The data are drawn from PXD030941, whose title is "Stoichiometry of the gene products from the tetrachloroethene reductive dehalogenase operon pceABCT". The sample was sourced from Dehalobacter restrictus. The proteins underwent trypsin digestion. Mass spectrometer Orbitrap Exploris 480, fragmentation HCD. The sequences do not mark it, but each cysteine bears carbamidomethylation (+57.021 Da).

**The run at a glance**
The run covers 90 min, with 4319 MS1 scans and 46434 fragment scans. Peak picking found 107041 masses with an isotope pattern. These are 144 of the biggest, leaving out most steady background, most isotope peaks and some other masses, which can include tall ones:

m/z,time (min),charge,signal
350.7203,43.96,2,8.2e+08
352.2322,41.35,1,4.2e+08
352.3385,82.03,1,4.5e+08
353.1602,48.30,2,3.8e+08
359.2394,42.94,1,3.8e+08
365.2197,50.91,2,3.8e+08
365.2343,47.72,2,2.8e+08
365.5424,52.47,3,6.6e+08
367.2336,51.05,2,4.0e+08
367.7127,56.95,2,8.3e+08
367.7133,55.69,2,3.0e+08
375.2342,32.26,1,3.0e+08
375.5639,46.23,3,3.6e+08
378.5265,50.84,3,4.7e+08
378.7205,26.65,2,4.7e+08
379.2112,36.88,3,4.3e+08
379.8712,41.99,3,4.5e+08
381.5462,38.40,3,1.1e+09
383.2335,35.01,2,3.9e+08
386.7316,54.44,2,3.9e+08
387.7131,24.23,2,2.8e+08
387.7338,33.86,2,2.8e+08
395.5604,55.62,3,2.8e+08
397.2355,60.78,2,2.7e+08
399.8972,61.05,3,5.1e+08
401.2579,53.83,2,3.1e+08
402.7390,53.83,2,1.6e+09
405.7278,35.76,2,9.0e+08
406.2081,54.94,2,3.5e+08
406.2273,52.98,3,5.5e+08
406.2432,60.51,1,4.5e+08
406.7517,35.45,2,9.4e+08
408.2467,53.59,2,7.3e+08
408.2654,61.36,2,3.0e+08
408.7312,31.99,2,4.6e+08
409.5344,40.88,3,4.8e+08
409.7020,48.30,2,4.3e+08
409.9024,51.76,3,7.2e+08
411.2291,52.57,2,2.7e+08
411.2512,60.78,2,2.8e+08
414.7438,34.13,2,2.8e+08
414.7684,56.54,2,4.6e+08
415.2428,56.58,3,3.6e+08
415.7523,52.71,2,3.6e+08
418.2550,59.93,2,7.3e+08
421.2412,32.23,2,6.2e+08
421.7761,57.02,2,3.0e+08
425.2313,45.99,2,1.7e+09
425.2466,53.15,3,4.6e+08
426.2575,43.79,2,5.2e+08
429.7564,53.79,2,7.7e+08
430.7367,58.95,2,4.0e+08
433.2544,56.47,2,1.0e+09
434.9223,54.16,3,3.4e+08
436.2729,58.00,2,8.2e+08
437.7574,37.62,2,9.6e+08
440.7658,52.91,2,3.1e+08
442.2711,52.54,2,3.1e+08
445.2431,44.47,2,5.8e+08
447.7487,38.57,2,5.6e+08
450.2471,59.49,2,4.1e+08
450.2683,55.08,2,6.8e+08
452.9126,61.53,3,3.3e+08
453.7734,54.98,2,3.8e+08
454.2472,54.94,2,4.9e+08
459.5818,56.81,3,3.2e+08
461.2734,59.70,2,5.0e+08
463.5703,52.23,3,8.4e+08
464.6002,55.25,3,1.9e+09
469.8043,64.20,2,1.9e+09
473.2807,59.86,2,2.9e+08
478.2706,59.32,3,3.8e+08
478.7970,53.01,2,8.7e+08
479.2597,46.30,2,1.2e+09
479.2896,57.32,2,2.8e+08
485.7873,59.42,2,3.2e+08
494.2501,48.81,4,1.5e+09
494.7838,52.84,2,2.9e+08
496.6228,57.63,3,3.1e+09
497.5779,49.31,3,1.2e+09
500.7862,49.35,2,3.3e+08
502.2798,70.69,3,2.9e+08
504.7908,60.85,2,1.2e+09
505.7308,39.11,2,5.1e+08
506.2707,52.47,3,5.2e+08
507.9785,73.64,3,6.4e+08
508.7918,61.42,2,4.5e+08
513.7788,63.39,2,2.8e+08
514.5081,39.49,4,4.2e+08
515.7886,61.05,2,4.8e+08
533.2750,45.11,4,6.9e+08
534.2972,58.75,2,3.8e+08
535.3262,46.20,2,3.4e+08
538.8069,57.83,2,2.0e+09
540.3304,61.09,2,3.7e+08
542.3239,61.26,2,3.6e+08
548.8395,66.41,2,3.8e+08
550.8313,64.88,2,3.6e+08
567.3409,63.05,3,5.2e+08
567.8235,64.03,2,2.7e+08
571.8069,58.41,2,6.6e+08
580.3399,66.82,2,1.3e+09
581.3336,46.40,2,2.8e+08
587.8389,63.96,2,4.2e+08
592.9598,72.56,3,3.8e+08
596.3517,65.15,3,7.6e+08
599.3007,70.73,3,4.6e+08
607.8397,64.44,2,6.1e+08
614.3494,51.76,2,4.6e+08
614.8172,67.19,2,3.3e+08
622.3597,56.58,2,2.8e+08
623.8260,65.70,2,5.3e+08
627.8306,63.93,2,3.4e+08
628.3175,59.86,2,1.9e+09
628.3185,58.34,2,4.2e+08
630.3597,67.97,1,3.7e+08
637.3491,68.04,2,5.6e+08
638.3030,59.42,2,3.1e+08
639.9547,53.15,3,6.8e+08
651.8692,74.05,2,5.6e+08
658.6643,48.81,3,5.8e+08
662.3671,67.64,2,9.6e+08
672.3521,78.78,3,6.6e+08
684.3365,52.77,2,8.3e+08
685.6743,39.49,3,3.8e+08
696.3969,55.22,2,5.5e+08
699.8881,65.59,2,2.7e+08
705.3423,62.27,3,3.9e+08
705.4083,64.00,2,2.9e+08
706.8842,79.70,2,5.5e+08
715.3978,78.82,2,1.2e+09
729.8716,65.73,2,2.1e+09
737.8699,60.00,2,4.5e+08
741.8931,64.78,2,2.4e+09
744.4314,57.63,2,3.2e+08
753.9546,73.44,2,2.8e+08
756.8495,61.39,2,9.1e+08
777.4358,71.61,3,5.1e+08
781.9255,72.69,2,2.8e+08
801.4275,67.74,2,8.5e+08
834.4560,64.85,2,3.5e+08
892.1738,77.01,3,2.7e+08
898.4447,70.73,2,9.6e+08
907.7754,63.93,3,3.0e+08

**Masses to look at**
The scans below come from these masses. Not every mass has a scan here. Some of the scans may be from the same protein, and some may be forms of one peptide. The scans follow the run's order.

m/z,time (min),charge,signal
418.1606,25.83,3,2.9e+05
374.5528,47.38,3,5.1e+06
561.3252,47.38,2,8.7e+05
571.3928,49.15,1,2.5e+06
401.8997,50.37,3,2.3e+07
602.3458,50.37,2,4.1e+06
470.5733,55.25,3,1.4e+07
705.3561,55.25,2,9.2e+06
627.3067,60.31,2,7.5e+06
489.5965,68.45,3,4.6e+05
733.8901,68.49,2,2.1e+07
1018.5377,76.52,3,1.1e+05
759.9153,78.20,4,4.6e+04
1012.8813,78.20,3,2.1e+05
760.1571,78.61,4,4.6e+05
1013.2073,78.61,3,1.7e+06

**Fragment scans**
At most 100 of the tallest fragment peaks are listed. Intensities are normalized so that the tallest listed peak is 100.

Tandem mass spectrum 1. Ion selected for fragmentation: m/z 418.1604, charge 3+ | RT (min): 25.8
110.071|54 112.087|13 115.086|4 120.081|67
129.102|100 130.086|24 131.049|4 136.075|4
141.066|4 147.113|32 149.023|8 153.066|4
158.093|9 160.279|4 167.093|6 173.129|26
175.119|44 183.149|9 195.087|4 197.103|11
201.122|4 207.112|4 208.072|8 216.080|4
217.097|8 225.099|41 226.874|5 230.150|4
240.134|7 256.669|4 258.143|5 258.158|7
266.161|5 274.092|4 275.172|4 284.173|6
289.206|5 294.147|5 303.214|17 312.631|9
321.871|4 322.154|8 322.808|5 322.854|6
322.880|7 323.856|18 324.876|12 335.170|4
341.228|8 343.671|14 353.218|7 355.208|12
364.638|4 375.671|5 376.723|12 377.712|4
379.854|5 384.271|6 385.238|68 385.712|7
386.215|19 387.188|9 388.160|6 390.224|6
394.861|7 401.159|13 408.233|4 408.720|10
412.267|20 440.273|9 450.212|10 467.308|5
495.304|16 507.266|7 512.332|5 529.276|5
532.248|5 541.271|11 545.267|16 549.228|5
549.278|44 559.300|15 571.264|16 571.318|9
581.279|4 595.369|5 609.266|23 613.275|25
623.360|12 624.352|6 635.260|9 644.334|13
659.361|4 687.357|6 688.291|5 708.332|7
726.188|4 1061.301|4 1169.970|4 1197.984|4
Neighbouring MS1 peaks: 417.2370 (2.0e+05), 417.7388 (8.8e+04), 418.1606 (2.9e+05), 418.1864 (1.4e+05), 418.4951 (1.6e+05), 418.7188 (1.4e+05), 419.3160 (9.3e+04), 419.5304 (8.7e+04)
Peak annotations: no ion series assigned
Proposed peptides: unidentified

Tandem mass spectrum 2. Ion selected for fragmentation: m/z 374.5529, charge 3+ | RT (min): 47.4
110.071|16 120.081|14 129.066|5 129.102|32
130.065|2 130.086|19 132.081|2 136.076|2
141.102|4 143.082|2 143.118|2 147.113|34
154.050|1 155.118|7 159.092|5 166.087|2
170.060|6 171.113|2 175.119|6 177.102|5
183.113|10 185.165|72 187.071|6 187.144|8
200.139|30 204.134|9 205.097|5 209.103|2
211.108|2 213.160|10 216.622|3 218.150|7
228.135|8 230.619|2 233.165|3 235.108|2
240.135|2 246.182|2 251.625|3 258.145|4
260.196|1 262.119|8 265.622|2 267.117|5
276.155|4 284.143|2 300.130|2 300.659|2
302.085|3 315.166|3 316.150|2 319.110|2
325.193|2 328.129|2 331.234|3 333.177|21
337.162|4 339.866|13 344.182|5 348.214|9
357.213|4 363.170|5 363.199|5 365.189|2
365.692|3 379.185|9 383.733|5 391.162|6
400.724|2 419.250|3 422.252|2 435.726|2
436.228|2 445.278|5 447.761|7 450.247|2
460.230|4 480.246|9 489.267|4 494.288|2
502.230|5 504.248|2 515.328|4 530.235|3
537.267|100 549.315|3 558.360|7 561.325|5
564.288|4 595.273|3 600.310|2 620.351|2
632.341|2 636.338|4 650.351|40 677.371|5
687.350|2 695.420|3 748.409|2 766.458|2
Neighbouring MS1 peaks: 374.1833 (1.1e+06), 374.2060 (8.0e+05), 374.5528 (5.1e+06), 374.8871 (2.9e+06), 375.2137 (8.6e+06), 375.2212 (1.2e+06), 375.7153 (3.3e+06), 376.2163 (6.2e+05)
Peak annotations: 147.11 -> y1+ +K; 218.15 -> y2+ +A; 331.23 -> y3+ +L; 445.28 -> y4+ +N; 558.36 -> y5+ +L; 695.42 -> y6+ +H; 348.21 -> y6++; 766.46 -> y7+ +A; 383.73 -> y7++; 419.25 -> y8++ +A; 447.76 -> y9++ +G; 228.14 -> b2+ +NL; 564.29 -> b6+; 677.37 -> b7+ +L; 129.10 -> y1-H2O+; 130.09 -> y1-NH3+; 211.11 -> b2-NH3+; 200.14 -> a2+; 561.33 -> parent++; 337.16 -> internal GAAH; 436.23 -> internal AHLN; 110.07 -> imm. H
Proposed peptides:
1) NLGAAHLNLAK - 0.99
Source protein: UPF0340 protein GQ588_14370 (GQ588_14370, A0A857DK44)

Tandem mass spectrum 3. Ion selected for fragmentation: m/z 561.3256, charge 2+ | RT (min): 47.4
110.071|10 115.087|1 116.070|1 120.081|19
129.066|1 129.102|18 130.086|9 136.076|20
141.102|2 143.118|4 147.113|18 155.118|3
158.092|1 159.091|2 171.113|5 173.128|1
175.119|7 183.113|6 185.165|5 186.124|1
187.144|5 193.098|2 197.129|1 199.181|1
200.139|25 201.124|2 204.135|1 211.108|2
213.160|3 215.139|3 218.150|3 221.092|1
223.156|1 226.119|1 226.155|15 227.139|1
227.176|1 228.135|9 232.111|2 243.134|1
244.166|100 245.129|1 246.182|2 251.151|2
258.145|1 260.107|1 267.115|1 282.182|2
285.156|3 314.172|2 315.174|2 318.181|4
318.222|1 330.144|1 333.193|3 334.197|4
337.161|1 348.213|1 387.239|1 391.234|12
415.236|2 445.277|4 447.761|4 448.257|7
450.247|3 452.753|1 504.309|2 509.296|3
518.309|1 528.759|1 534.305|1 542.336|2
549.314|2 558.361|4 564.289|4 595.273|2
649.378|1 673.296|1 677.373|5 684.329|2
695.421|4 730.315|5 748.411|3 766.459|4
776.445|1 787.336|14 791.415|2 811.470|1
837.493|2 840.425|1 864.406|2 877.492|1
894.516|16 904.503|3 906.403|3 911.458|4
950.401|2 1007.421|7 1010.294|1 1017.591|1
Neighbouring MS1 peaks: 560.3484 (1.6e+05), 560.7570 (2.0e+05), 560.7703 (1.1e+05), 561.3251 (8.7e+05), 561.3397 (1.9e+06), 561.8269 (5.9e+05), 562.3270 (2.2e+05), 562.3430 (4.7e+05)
Same neutral mass as scan 2, at another charge and at about the same time. Shared peaks include scan 2's y1+, y2+, y4+, y5+, y6+, y6++, y7+ and y9++.
Peak annotations: 147.11 -> y1+ +K; 218.15 -> y2+ +A; 445.28 -> y4+ +NL; 558.36 -> y5+ +L; 695.42 -> y6+ +H; 348.21 -> y6++; 766.46 -> y7+ +A; 837.49 -> y8+ +A; 894.52 -> y9+ +G; 447.76 -> y9++; 504.31 -> y10++ +L; 228.14 -> b2+ +NL; 285.16 -> b3+ +G; 564.29 -> b6+ +AAH; 677.37 -> b7+ +L; 791.42 -> b8+ +N; 904.50 -> b9+ +L; 452.75 -> b9++; 129.10 -> y1-H2O+; 130.09 -> y1-NH3+; 201.12 -> y2-NH3+; 877.49 -> y9-NH3+; 211.11 -> b2-NH3+; 200.14 -> a2+; 649.38 -> a7+; 337.16 -> internal GAAH; 110.07 -> imm. H
Proposed peptides:
1) NLGAAHLNLAK - 0.99
Source protein: UPF0340 protein GQ588_14370 (GQ588_14370, A0A857DK44)

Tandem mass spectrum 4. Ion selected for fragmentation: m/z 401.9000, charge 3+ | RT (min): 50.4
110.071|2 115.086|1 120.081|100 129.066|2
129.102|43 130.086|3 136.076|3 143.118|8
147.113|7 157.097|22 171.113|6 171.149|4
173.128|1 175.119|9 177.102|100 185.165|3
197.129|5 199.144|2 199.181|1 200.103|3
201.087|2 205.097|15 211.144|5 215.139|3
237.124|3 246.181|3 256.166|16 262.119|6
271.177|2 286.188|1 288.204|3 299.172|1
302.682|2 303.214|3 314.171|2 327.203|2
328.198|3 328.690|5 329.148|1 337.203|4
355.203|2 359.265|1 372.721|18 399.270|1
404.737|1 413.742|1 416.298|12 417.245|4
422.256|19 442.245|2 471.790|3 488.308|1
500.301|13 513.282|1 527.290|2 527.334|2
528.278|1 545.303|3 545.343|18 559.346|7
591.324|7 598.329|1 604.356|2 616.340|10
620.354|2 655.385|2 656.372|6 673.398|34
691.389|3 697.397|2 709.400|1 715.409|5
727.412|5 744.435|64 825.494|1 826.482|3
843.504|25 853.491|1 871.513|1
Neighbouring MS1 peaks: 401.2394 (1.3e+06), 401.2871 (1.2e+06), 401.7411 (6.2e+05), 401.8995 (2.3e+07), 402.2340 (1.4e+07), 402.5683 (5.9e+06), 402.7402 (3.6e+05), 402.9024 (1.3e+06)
Peak annotations: 147.11 -> y1+ +K; 303.21 -> y2+ +R; 416.30 -> y3+ +I; 545.34 -> y4+ +E; 673.40 -> y5+ +Q; 337.20 -> y5++; 744.44 -> y6+ +A; 372.72 -> y6++; 843.50 -> y7+ +V; 422.26 -> y7++; 471.79 -> y8++ +V; 500.30 -> y9++ +G; 205.10 -> b2+ +GF; 262.12 -> b3+ +G; 129.10 -> y1-H2O+; 130.09 -> y1-NH3+; 286.19 -> y2-NH3+; 399.27 -> y3-NH3+; 527.33 -> y4-H2O+; 655.39 -> y5-H2O+; 656.37 -> y5-NH3+; 328.20 -> y5-H2O++; 328.69 -> y5-NH3++; 727.41 -> y6-NH3+; 825.49 -> y7-H2O+; 826.48 -> y7-NH3+; 413.74 -> y7-NH3++; 442.25 -> b5-H2O+; 513.28 -> b6-H2O+; 177.10 -> a2+; 143.12 -> internal VA-CO; 157.10 -> internal GV; 171.11 -> internal VA; 171.15 -> internal VV-CO; 199.14 -> internal VV; 200.10 -> internal AQ; 256.17 -> internal GVV; 299.17 -> internal VAQ; 327.20 -> internal GVVA; 527.29 -> internal QEIR; 120.08 -> imm. F
Proposed peptides:
1) GFGVVAQEIRK - 0.99

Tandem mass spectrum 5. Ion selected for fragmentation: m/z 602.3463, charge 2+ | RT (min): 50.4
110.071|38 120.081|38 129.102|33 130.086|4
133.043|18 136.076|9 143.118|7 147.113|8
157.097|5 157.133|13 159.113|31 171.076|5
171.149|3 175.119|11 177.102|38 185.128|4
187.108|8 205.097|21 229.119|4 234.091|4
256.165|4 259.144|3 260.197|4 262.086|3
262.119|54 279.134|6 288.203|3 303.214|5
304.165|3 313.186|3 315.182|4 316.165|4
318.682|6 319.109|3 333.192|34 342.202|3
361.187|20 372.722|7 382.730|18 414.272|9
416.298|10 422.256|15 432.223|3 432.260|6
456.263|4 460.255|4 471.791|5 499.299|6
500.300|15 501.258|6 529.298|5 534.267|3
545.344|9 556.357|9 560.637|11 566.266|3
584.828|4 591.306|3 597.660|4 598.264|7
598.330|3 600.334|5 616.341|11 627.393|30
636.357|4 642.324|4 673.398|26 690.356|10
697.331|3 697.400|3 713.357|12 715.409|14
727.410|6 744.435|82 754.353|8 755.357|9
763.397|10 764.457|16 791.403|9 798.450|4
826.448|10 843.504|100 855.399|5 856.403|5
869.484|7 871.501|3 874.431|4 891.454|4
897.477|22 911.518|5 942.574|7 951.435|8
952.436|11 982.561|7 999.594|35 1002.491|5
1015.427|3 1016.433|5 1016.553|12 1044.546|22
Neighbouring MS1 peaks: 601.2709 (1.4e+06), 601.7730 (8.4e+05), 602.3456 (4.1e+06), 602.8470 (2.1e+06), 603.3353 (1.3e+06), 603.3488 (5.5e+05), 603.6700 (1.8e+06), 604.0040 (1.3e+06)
The same neutral mass as scan 4, at another charge and at about the same time. The peaks in common include that scan's y4+, y5+, y6+, y6++, y7+, y7++, y8++ and y9++.
Peak annotations: 147.11 -> y1+ +K; 303.21 -> y2+ +R; 416.30 -> y3+ +I; 545.34 -> y4+ +E; 673.40 -> y5+ +Q; 744.44 -> y6+ +A; 372.72 -> y6++; 843.50 -> y7+ +V; 422.26 -> y7++; 942.57 -> y8+ +V; 471.79 -> y8++; 999.59 -> y9+ +G; 500.30 -> y9++; 205.10 -> b2+ +GF; 262.12 -> b3+ +G; 361.19 -> b4+ +V; 460.26 -> b5+ +V; 529.30 -> b10++; 129.10 -> y1-H2O+; 130.09 -> y1-NH3+; 727.41 -> y6-NH3+; 982.56 -> y9-NH3+; 642.32 -> b7-NH3+; 177.10 -> a2+; 333.19 -> a4+; 432.26 -> a5+; 157.10 -> internal GV; 256.17 -> internal GVV; 304.17 -> internal FGV; 120.08 -> imm. F
Proposed peptides:
1) GFGVVAQEIRK - 0.99
Apparently also in the isolation window: SVCTGVEM[Oxidation]FR (2+), giving 175.12 -> y1+; 187.11 -> b2+; 598.26 -> y4+; 697.33 -> y5+; 754.35 -> y6+; 855.40 -> y7+; 1015.43 -> y8+

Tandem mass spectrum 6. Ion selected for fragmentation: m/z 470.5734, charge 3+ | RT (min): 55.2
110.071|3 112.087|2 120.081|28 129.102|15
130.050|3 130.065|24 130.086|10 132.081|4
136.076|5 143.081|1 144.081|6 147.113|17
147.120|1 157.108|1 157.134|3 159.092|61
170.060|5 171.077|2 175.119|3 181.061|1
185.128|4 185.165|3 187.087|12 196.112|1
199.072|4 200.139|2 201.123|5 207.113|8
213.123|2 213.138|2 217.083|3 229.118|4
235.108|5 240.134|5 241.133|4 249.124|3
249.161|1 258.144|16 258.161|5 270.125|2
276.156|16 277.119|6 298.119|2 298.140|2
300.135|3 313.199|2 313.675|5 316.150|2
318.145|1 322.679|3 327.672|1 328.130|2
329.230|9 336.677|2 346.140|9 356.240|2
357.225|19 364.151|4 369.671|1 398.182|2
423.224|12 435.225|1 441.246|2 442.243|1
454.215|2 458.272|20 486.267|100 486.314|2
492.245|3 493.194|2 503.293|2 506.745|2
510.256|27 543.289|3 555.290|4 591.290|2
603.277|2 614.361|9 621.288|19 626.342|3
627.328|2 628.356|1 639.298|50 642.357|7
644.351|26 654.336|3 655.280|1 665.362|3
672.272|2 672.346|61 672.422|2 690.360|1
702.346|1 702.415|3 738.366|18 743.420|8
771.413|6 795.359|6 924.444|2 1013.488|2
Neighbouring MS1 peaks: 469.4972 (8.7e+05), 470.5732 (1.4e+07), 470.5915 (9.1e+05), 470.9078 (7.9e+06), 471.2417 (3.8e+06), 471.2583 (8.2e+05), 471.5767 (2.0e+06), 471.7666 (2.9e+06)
Peak annotations: 147.11 -> y1+ +K; 276.16 -> y2+ +E; 423.22 -> y3+ +F; 510.26 -> y4+ +S; 639.30 -> y5+ +E; 738.37 -> y6+ +V; 924.44 -> y7+ +W; 357.23 -> b3+ +RTV; 486.27 -> b4+ +E; 672.35 -> b5+ +W; 336.68 -> b5++; 771.41 -> b6+ +V; 129.10 -> y1-H2O+; 130.09 -> y1-NH3+; 258.14 -> y2-H2O+; 492.25 -> y4-H2O+; 621.29 -> y5-H2O+; 454.22 -> y7-NH3++; 241.13 -> b2-NH3+; 654.34 -> b5-H2O+; 327.67 -> b5-H2O++; 329.23 -> a3+; 458.27 -> a4+; 644.35 -> a5+; 743.42 -> a6+; 199.07 -> internal ES-H2O; 201.12 -> internal TV; 207.11 -> internal SF-CO; 217.08 -> internal ES; 229.12 -> internal VE; 235.11 -> internal SF; 249.12 -> internal FE-CO; 277.12 -> internal FE; 298.14 -> internal VES-H2O; 316.15 -> internal VES; 346.14 -> internal ESF-H2O; 364.15 -> internal ESF; 493.19 -> internal ESFE; 112.09 -> imm. R-NH3; 120.08 -> imm. F; 159.09 -> imm. W
Proposed peptides:
1) RTVEWVESFEK - 0.99
Source protein: N5-carboxyaminoimidazole ribonucleotide mutase (purE, A0A857DFQ2)

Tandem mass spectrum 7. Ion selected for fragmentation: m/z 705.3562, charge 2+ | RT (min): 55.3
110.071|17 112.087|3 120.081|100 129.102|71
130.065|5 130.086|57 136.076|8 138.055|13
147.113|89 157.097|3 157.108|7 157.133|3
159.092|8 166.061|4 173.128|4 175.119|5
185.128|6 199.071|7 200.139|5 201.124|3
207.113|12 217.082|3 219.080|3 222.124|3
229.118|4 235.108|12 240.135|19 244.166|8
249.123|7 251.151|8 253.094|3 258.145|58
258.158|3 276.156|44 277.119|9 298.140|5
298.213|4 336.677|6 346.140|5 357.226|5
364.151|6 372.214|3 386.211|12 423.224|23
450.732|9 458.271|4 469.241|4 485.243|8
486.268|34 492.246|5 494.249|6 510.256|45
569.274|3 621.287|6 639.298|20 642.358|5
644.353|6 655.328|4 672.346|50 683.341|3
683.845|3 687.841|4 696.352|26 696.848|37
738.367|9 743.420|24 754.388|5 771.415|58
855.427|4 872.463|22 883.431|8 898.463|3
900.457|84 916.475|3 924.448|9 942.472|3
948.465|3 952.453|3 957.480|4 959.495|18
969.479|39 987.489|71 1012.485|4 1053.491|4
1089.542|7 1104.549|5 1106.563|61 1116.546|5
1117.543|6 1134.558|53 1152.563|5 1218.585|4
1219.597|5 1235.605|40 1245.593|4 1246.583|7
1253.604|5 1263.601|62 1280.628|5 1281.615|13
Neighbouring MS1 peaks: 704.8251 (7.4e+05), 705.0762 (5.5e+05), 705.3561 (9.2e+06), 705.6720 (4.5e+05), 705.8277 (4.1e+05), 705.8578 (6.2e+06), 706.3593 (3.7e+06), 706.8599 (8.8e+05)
Same neutral mass as scan 6, in a different charge state and at about the same time. Recurring here: scan 6's b6+, y1+, y2+, y3+, y4+, y5+, y6+ and y7+.
Peak annotations: 147.11 -> y1+ +K; 276.16 -> y2+ +E; 423.22 -> y3+ +F; 510.26 -> y4+ +S; 639.30 -> y5+ +E; 738.37 -> y6+ +V; 924.45 -> y7+ +W; 1053.49 -> y8+ +E; 1152.56 -> y9+ +V; 1253.60 -> y10+ +T; 258.16 -> b2+ +RT; 357.23 -> b3+ +V; 486.27 -> b4+ +E; 672.35 -> b5+ +W; 336.68 -> b5++; 771.42 -> b6+ +V; 386.21 -> b6++; 900.46 -> b7+ +E; 450.73 -> b7++; 987.49 -> b8+ +S; 494.25 -> b8++; 1134.56 -> b9+ +F; 1263.60 -> b10+ +E; 129.10 -> y1-H2O+; 130.09 -> y1-NH3+; 258.15 -> y2-H2O+; 492.25 -> y4-H2O+; 621.29 -> y5-H2O+; 1235.61 -> y10-H2O+; 469.24 -> b4-NH3+; 754.39 -> b6-NH3+; 883.43 -> b7-NH3+; 969.48 -> b8-H2O+; 485.24 -> b8-H2O++; 1116.55 -> b9-H2O+; 1245.59 -> b10-H2O+; 1246.58 -> b10-NH3+; 458.27 -> a4+; 644.35 -> a5+; 743.42 -> a6+; 872.46 -> a7+; 959.50 -> a8+; 1106.56 -> a9+; 696.35 -> parent-H2O++; 696.85 -> parent-NH3++; 173.13 -> internal TV-CO; 199.07 -> internal ES-H2O; 201.12 -> internal TV; 207.11 -> internal SF-CO; 217.08 -> internal ES; 229.12 -> internal VE; 235.11 -> internal SF; 249.12 -> internal FE-CO; 277.12 -> internal FE; 346.14 -> internal ESF-H2O; 364.15 -> internal ESF; 112.09 -> imm. R-NH3; 120.08 -> imm. F; 159.09 -> imm. W; 1117.54 -> b9-H2O+ 13C
Proposed peptides:
1) RTVEWVESFEK - 0.99
Source protein: N5-carboxyaminoimidazole ribonucleotide mutase (purE, A0A857DFQ2)

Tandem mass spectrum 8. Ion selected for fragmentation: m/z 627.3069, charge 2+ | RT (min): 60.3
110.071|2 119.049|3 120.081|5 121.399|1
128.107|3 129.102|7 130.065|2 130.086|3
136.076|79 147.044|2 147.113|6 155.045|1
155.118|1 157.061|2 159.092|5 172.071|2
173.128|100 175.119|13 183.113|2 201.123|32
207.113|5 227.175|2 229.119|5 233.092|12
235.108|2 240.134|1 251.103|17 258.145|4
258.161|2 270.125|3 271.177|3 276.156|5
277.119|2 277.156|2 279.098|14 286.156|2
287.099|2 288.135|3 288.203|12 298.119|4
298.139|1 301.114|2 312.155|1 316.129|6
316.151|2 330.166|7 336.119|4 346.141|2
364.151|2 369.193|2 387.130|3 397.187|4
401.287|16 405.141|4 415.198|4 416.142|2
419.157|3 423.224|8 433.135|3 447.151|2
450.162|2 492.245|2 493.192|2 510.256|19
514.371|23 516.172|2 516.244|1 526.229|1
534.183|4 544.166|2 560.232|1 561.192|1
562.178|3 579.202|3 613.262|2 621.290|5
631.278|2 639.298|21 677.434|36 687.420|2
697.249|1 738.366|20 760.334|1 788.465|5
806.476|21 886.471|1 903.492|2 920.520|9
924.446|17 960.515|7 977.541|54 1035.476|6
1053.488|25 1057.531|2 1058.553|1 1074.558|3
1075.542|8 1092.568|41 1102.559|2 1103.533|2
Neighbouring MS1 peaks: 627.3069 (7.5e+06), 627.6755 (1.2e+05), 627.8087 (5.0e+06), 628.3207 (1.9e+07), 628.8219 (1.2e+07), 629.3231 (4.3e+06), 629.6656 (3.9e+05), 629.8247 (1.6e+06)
Compared with scan 7, the neutral mass is about 156.10 Da lighter. Shared peaks include scan 7's y1+, y2+, y3+, y4+, y5+, y6+, y7+ and y8+. Shifted by that mass: that scan's b3+ to 201.12 (b2+ here), b4+ to 330.17 (b3+ here), b5+ to 516.24 (b4+ here).
Peak annotations: 147.11 -> y1+ +K; 276.16 -> y2+ +E; 423.22 -> y3+ +F; 510.26 -> y4+ +S; 639.30 -> y5+ +E; 738.37 -> y6+ +V; 924.45 -> y7+ +W; 1053.49 -> y8+ +E; 201.12 -> b2+ +TV; 330.17 -> b3+ +E; 516.24 -> b4+ +W; 129.10 -> y1-H2O+; 130.09 -> y1-NH3+; 258.15 -> y2-H2O+; 492.25 -> y4-H2O+; 621.29 -> y5-H2O+; 1035.48 -> y8-H2O+; 183.11 -> b2-H2O+; 312.16 -> b3-H2O+; 173.13 -> a2+; 298.14 -> internal VES-H2O; 316.15 -> internal VES; 346.14 -> internal ESF-H2O; 364.15 -> internal ESF; 397.19 -> internal VEW-H2O; 415.20 -> internal VEW; 493.19 -> internal ESFE; 120.08 -> imm. F; 159.09 -> imm. W
Proposed peptides:
1) TVEWVESFEK - 0.99
Source protein: N5-carboxyaminoimidazole ribonucleotide mutase (purE, A0A857DFQ2)

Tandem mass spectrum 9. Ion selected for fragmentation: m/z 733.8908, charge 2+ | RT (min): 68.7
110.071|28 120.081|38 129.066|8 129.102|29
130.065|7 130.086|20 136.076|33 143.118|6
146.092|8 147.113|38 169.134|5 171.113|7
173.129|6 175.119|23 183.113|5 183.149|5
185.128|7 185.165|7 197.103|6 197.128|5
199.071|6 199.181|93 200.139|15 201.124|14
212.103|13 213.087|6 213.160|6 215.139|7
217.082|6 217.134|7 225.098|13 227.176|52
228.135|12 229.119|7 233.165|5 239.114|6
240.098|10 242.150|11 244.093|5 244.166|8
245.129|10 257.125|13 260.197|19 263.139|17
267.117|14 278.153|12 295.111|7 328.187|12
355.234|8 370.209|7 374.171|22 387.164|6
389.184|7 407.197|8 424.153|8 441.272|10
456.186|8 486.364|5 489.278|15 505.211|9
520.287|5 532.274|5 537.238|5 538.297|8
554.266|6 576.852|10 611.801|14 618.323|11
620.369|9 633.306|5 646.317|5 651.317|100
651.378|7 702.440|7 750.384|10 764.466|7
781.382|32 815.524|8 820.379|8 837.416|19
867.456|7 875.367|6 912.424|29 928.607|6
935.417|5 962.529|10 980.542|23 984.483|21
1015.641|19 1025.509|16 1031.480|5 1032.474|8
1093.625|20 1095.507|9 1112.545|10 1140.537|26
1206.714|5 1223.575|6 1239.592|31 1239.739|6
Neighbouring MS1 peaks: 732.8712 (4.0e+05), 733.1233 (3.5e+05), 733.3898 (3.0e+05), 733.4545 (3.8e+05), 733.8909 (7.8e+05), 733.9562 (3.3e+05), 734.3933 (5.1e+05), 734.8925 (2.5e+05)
Peak annotations: 147.11 -> y1+ +K; 278.15 -> y2+ +M; 407.20 -> y3+ +E; 554.27 -> y4+ +F; 651.32 -> y5+ +P; 750.38 -> y6+ +V; 837.42 -> y7+ +S; 984.48 -> y8+ +F; 1112.55 -> y9+ +Q; 227.18 -> b2+ +IL; 355.23 -> b3+ +Q; 129.10 -> y1-H2O+; 130.09 -> y1-NH3+; 389.18 -> y3-H2O+; 537.24 -> y4-NH3+; 633.31 -> y5-H2O+; 1223.58 -> y10-NH3+; 611.80 -> y10-H2O++; 199.18 -> a2+; 370.21 -> internal LQQ; 374.17 -> internal PFE; 505.21 -> internal PFEM; 120.08 -> imm. F
Proposed peptides:
1) ILQQFSVPFEMK - 0.99
Source protein: N5-carboxyaminoimidazole ribonucleotide mutase (purE, A0A857DFQ2)
Apparently also in the isolation window: ILSHSLLSELIIK (2+), giving 260.20 -> y2+; 486.36 -> y4+; 538.30 -> b5+; 651.38 -> b6+; 702.44 -> y6+; 764.47 -> b7+; 815.52 -> y7+; 928.61 -> y8+; 980.54 -> b9+; 1015.64 -> y9+; 1093.63 -> b10+; 1206.71 -> b11+; 1239.74 -> y11+

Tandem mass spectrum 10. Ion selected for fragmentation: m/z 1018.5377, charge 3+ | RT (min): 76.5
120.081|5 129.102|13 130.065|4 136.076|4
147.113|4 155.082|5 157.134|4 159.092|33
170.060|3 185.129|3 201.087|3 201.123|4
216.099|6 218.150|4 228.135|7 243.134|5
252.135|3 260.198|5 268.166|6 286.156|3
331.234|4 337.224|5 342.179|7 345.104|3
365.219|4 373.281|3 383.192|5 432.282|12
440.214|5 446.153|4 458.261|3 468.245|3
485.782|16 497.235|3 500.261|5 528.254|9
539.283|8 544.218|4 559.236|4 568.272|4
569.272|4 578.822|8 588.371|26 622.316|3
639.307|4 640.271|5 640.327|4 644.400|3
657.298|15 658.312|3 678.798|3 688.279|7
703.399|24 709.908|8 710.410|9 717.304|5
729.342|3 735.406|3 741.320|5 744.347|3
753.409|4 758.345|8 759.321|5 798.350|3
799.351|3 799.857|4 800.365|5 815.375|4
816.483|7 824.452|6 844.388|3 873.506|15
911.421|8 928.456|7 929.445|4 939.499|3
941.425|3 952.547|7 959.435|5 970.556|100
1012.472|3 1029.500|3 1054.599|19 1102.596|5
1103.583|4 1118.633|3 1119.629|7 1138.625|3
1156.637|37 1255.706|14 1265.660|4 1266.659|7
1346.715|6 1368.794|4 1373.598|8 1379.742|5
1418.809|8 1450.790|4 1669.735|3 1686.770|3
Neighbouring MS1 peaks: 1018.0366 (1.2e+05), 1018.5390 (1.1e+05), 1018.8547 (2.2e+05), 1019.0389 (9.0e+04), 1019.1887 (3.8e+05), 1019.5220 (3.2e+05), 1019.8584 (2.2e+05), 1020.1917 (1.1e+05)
Peak annotations: 1054.60 -> y11+; 1418.81 -> y15+; 709.91 -> y15++; 216.10 -> b3+ +SGA; 729.34 -> b8+; 440.21 -> b5-H2O+; 497.24 -> b6-H2O+; 136.08 -> imm. Y; 710.41 -> y15++ 13C
Proposed peptides:
1) SGALEGVDALYAIVQ[Deamidated]M[Oxidation]PPGIPVATVGINGAR - 0.35
Source protein: N5-carboxyaminoimidazole ribonucleotide mutase (purE, A0A857DFQ2), if the peptide is right

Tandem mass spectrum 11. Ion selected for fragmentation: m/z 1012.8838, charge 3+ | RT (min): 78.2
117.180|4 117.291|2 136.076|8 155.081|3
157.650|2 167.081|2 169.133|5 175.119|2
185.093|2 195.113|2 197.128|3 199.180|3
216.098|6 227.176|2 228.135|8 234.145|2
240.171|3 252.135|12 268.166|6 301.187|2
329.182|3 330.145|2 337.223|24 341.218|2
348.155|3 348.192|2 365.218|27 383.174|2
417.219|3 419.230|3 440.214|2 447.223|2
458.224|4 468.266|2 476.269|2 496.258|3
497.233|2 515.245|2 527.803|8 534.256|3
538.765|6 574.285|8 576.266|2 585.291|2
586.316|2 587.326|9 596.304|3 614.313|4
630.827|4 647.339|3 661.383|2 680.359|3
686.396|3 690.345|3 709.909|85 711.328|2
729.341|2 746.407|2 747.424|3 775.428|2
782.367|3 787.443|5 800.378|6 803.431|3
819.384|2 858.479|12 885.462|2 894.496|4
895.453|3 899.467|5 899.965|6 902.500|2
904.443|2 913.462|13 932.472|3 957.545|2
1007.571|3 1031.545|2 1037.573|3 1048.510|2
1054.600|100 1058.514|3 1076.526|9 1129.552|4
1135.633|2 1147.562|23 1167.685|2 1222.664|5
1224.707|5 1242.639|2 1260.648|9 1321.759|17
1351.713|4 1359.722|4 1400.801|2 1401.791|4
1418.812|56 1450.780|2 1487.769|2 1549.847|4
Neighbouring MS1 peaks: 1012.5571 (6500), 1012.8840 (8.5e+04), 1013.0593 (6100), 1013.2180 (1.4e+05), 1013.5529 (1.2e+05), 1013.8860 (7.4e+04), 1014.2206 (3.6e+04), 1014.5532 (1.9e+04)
Peak annotations: 175.12 -> y1+ +R; 417.22 -> y4+ +NGA; 587.33 -> y6+ +GI; 686.40 -> y7+ +V; 787.44 -> y8+ +T; 858.48 -> y9+ +A; 957.55 -> y10+ +V; 1054.60 -> y11+ +P; 527.80 -> y11++; 1167.69 -> y12+ +I; 1224.71 -> y13+ +G; 1321.76 -> y14+ +P; 661.38 -> y14++; 1418.81 -> y15+ +P; 709.91 -> y15++; 1549.85 -> y16+ +M; 775.43 -> y16++; 216.10 -> b3+ +SGA; 329.18 -> b4+ +L; 458.22 -> b5+ +E; 515.25 -> b6+ +G; 614.31 -> b7+ +V; 729.34 -> b8+ +D; 800.38 -> b9+ +A; 913.46 -> b10+ +L; 1076.53 -> b11+ +Y; 1147.56 -> b12+ +A; 1260.65 -> b13+ +I; 1359.72 -> b14+ +V; 1487.77 -> b15+ +Q; 1037.57 -> y11-NH3+; 1400.80 -> y15-H2O+; 1401.79 -> y15-NH3+; 440.21 -> b5-H2O+; 497.23 -> b6-H2O+; 596.30 -> b7-H2O+; 711.33 -> b8-H2O+; 782.37 -> b9-H2O+; 895.45 -> b10-H2O+; 1058.51 -> b11-H2O+; 1129.55 -> b12-H2O+; 1242.64 -> b13-H2O+; 301.19 -> a4+; 586.32 -> a7+; 885.46 -> a10+; 155.08 -> internal PG; 169.13 -> internal PV-CO; 195.11 -> internal PP; 197.13 -> internal PV; 228.14 -> internal VQ; 252.14 -> internal PPG; 268.17 -> internal PGI; 341.22 -> internal IVQ; 348.19 -> internal ALY; 365.22 -> internal PPGI; 383.17 -> internal MPPG; 419.23 -> internal ALYA; 136.08 -> imm. Y
Proposed peptides:
1) SGALEGVDALYAIVQMPPGIPVATVGINGAR - 0.90
Source protein: N5-carboxyaminoimidazole ribonucleotide mutase (purE, A0A857DFQ2)
Apparently also in the isolation window: LLPSYVESQIFSALLESK (2+), giving 227.18 -> b2+; 234.15 -> y2+; 476.27 -> y4+; 747.42 -> y7+; 894.50 -> y8+; 1007.57 -> y9+; 1135.63 -> y10+; 1222.66 -> y11+; 1351.71 -> y12+; 1450.78 -> y13+

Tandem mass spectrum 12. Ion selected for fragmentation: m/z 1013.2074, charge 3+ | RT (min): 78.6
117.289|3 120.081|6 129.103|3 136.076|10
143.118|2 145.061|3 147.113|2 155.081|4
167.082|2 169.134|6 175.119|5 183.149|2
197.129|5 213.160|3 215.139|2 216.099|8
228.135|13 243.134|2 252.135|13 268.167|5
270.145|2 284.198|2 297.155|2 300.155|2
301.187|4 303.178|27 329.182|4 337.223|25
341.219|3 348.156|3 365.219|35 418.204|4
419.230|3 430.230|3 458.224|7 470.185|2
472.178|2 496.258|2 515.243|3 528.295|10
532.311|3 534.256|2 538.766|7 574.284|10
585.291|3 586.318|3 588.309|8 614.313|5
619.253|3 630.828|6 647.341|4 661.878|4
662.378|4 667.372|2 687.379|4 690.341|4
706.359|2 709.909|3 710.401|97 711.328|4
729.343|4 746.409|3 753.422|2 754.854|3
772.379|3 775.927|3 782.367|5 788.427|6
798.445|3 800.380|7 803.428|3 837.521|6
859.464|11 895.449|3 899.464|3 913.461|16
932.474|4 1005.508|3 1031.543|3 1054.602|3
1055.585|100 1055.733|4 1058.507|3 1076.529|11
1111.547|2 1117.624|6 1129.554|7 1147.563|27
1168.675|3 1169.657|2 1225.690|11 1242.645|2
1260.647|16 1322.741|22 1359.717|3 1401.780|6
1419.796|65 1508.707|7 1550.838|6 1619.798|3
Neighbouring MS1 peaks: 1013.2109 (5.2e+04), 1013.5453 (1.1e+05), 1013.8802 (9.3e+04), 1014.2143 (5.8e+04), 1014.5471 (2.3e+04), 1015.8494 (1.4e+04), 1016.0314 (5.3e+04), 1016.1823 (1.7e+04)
Relative to scan 11, this peptide measures about 0.97 Da heavier. Shared peaks include that scan's b8+, b9+, b10+, b11+, b12+, b13+, b14+ and y1+. Shifted by that mass: scan 11's y6+ to 588.31, y7+ to 687.38, y8+ to 788.43, y9+ to 859.46, y11+ to 1055.59.
Peak annotations: 175.12 -> y1+ +R; 303.18 -> y3+ +GA; 418.20 -> y4+ +N[Deamidated]; 588.31 -> y6+ +GI; 687.38 -> y7+ +V; 788.43 -> y8+ +T; 859.46 -> y9+ +A; 1055.59 -> y11+ +PV; 528.30 -> y11++; 1168.68 -> y12+ +I; 1225.69 -> y13+ +G; 1322.74 -> y14+ +P; 661.88 -> y14++; 1419.80 -> y15+ +P; 710.40 -> y15++; 1550.84 -> y16+ +M; 775.93 -> y16++; 145.06 -> b2+ +SG; 216.10 -> b3+ +A; 329.18 -> b4+ +L; 458.22 -> b5+ +E; 515.24 -> b6+ +G; 614.31 -> b7+ +V; 729.34 -> b8+ +D; 800.38 -> b9+ +A; 913.46 -> b10+ +L; 1076.53 -> b11+ +Y; 1147.56 -> b12+ +A; 1260.65 -> b13+ +I; 1359.72 -> b14+ +V; 1401.78 -> y15-H2O+; 711.33 -> b8-H2O+; 782.37 -> b9-H2O+; 895.45 -> b10-H2O+; 1058.51 -> b11-H2O+; 1129.55 -> b12-H2O+; 1242.65 -> b13-H2O+; 301.19 -> a4+; 430.23 -> a5+; 586.32 -> a7+; 772.38 -> a9+; 155.08 -> internal PG; 169.13 -> internal PV-CO; 197.13 -> internal PV; 213.16 -> internal IV; 215.14 -> internal LE-CO; 228.14 -> internal VQ; 243.13 -> internal LE; 252.14 -> internal PPG; 268.17 -> internal PGI; 284.20 -> internal AIV; 300.16 -> internal LEG; 341.22 -> internal IVQ; 365.22 -> internal PPGI; 419.23 -> internal ALYA; 136.08 -> imm. Y; 662.38 -> y14++ 13C
Proposed peptides:
1) SGALEGVDALYAIVQMPPGIPVATVGIN[Deamidated]GAR - 0.99
Source protein: N5-carboxyaminoimidazole ribonucleotide mutase (purE, A0A857DFQ2)

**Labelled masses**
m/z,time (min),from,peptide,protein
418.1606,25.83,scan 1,unlabelled,-
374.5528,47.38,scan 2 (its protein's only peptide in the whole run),NLGAAHLNLAK,UPF0340 protein GQ588_14370 (A0A857DK44) (rests on one peptide)
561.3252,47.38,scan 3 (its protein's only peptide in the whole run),NLGAAHLNLAK,UPF0340 protein GQ588_14370 (A0A857DK44) (rests on one peptide)
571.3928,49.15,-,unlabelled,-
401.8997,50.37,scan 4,GFGVVAQEIRK,-
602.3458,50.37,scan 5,GFGVVAQEIRK,-
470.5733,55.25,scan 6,RTVEWVESFEK,purE
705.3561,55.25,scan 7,RTVEWVESFEK,purE
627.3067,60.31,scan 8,TVEWVESFEK,purE
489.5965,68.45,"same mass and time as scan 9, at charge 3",ILQQFSVPFEMK,purE
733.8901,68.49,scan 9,ILQQFSVPFEMK,purE
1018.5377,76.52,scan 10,SGALEGVDALYAIVQ[Deamidated]M[Oxidation]PPGIPVATVGINGAR (only a guess),"purE, if the peptide is right"
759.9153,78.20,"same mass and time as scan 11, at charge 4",SGALEGVDALYAIVQMPPGIPVATVGINGAR,purE
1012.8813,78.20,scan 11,SGALEGVDALYAIVQMPPGIPVATVGINGAR,purE
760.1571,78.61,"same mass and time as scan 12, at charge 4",SGALEGVDALYAIVQMPPGIPVATVGIN[Deamidated]GAR,purE
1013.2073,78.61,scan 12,SGALEGVDALYAIVQMPPGIPVATVGIN[Deamidated]GAR,purE

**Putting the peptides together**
- Scans 6, 7, 8, 9, 11 and 12: 4 peptides of N5-carboxyaminoimidazole ribonucleotide mutase (purE, A0A857DFQ2). These scans cover residues 23-34, 44-54 and 89-119 of its 164 residues. Scan 10 may belong here too.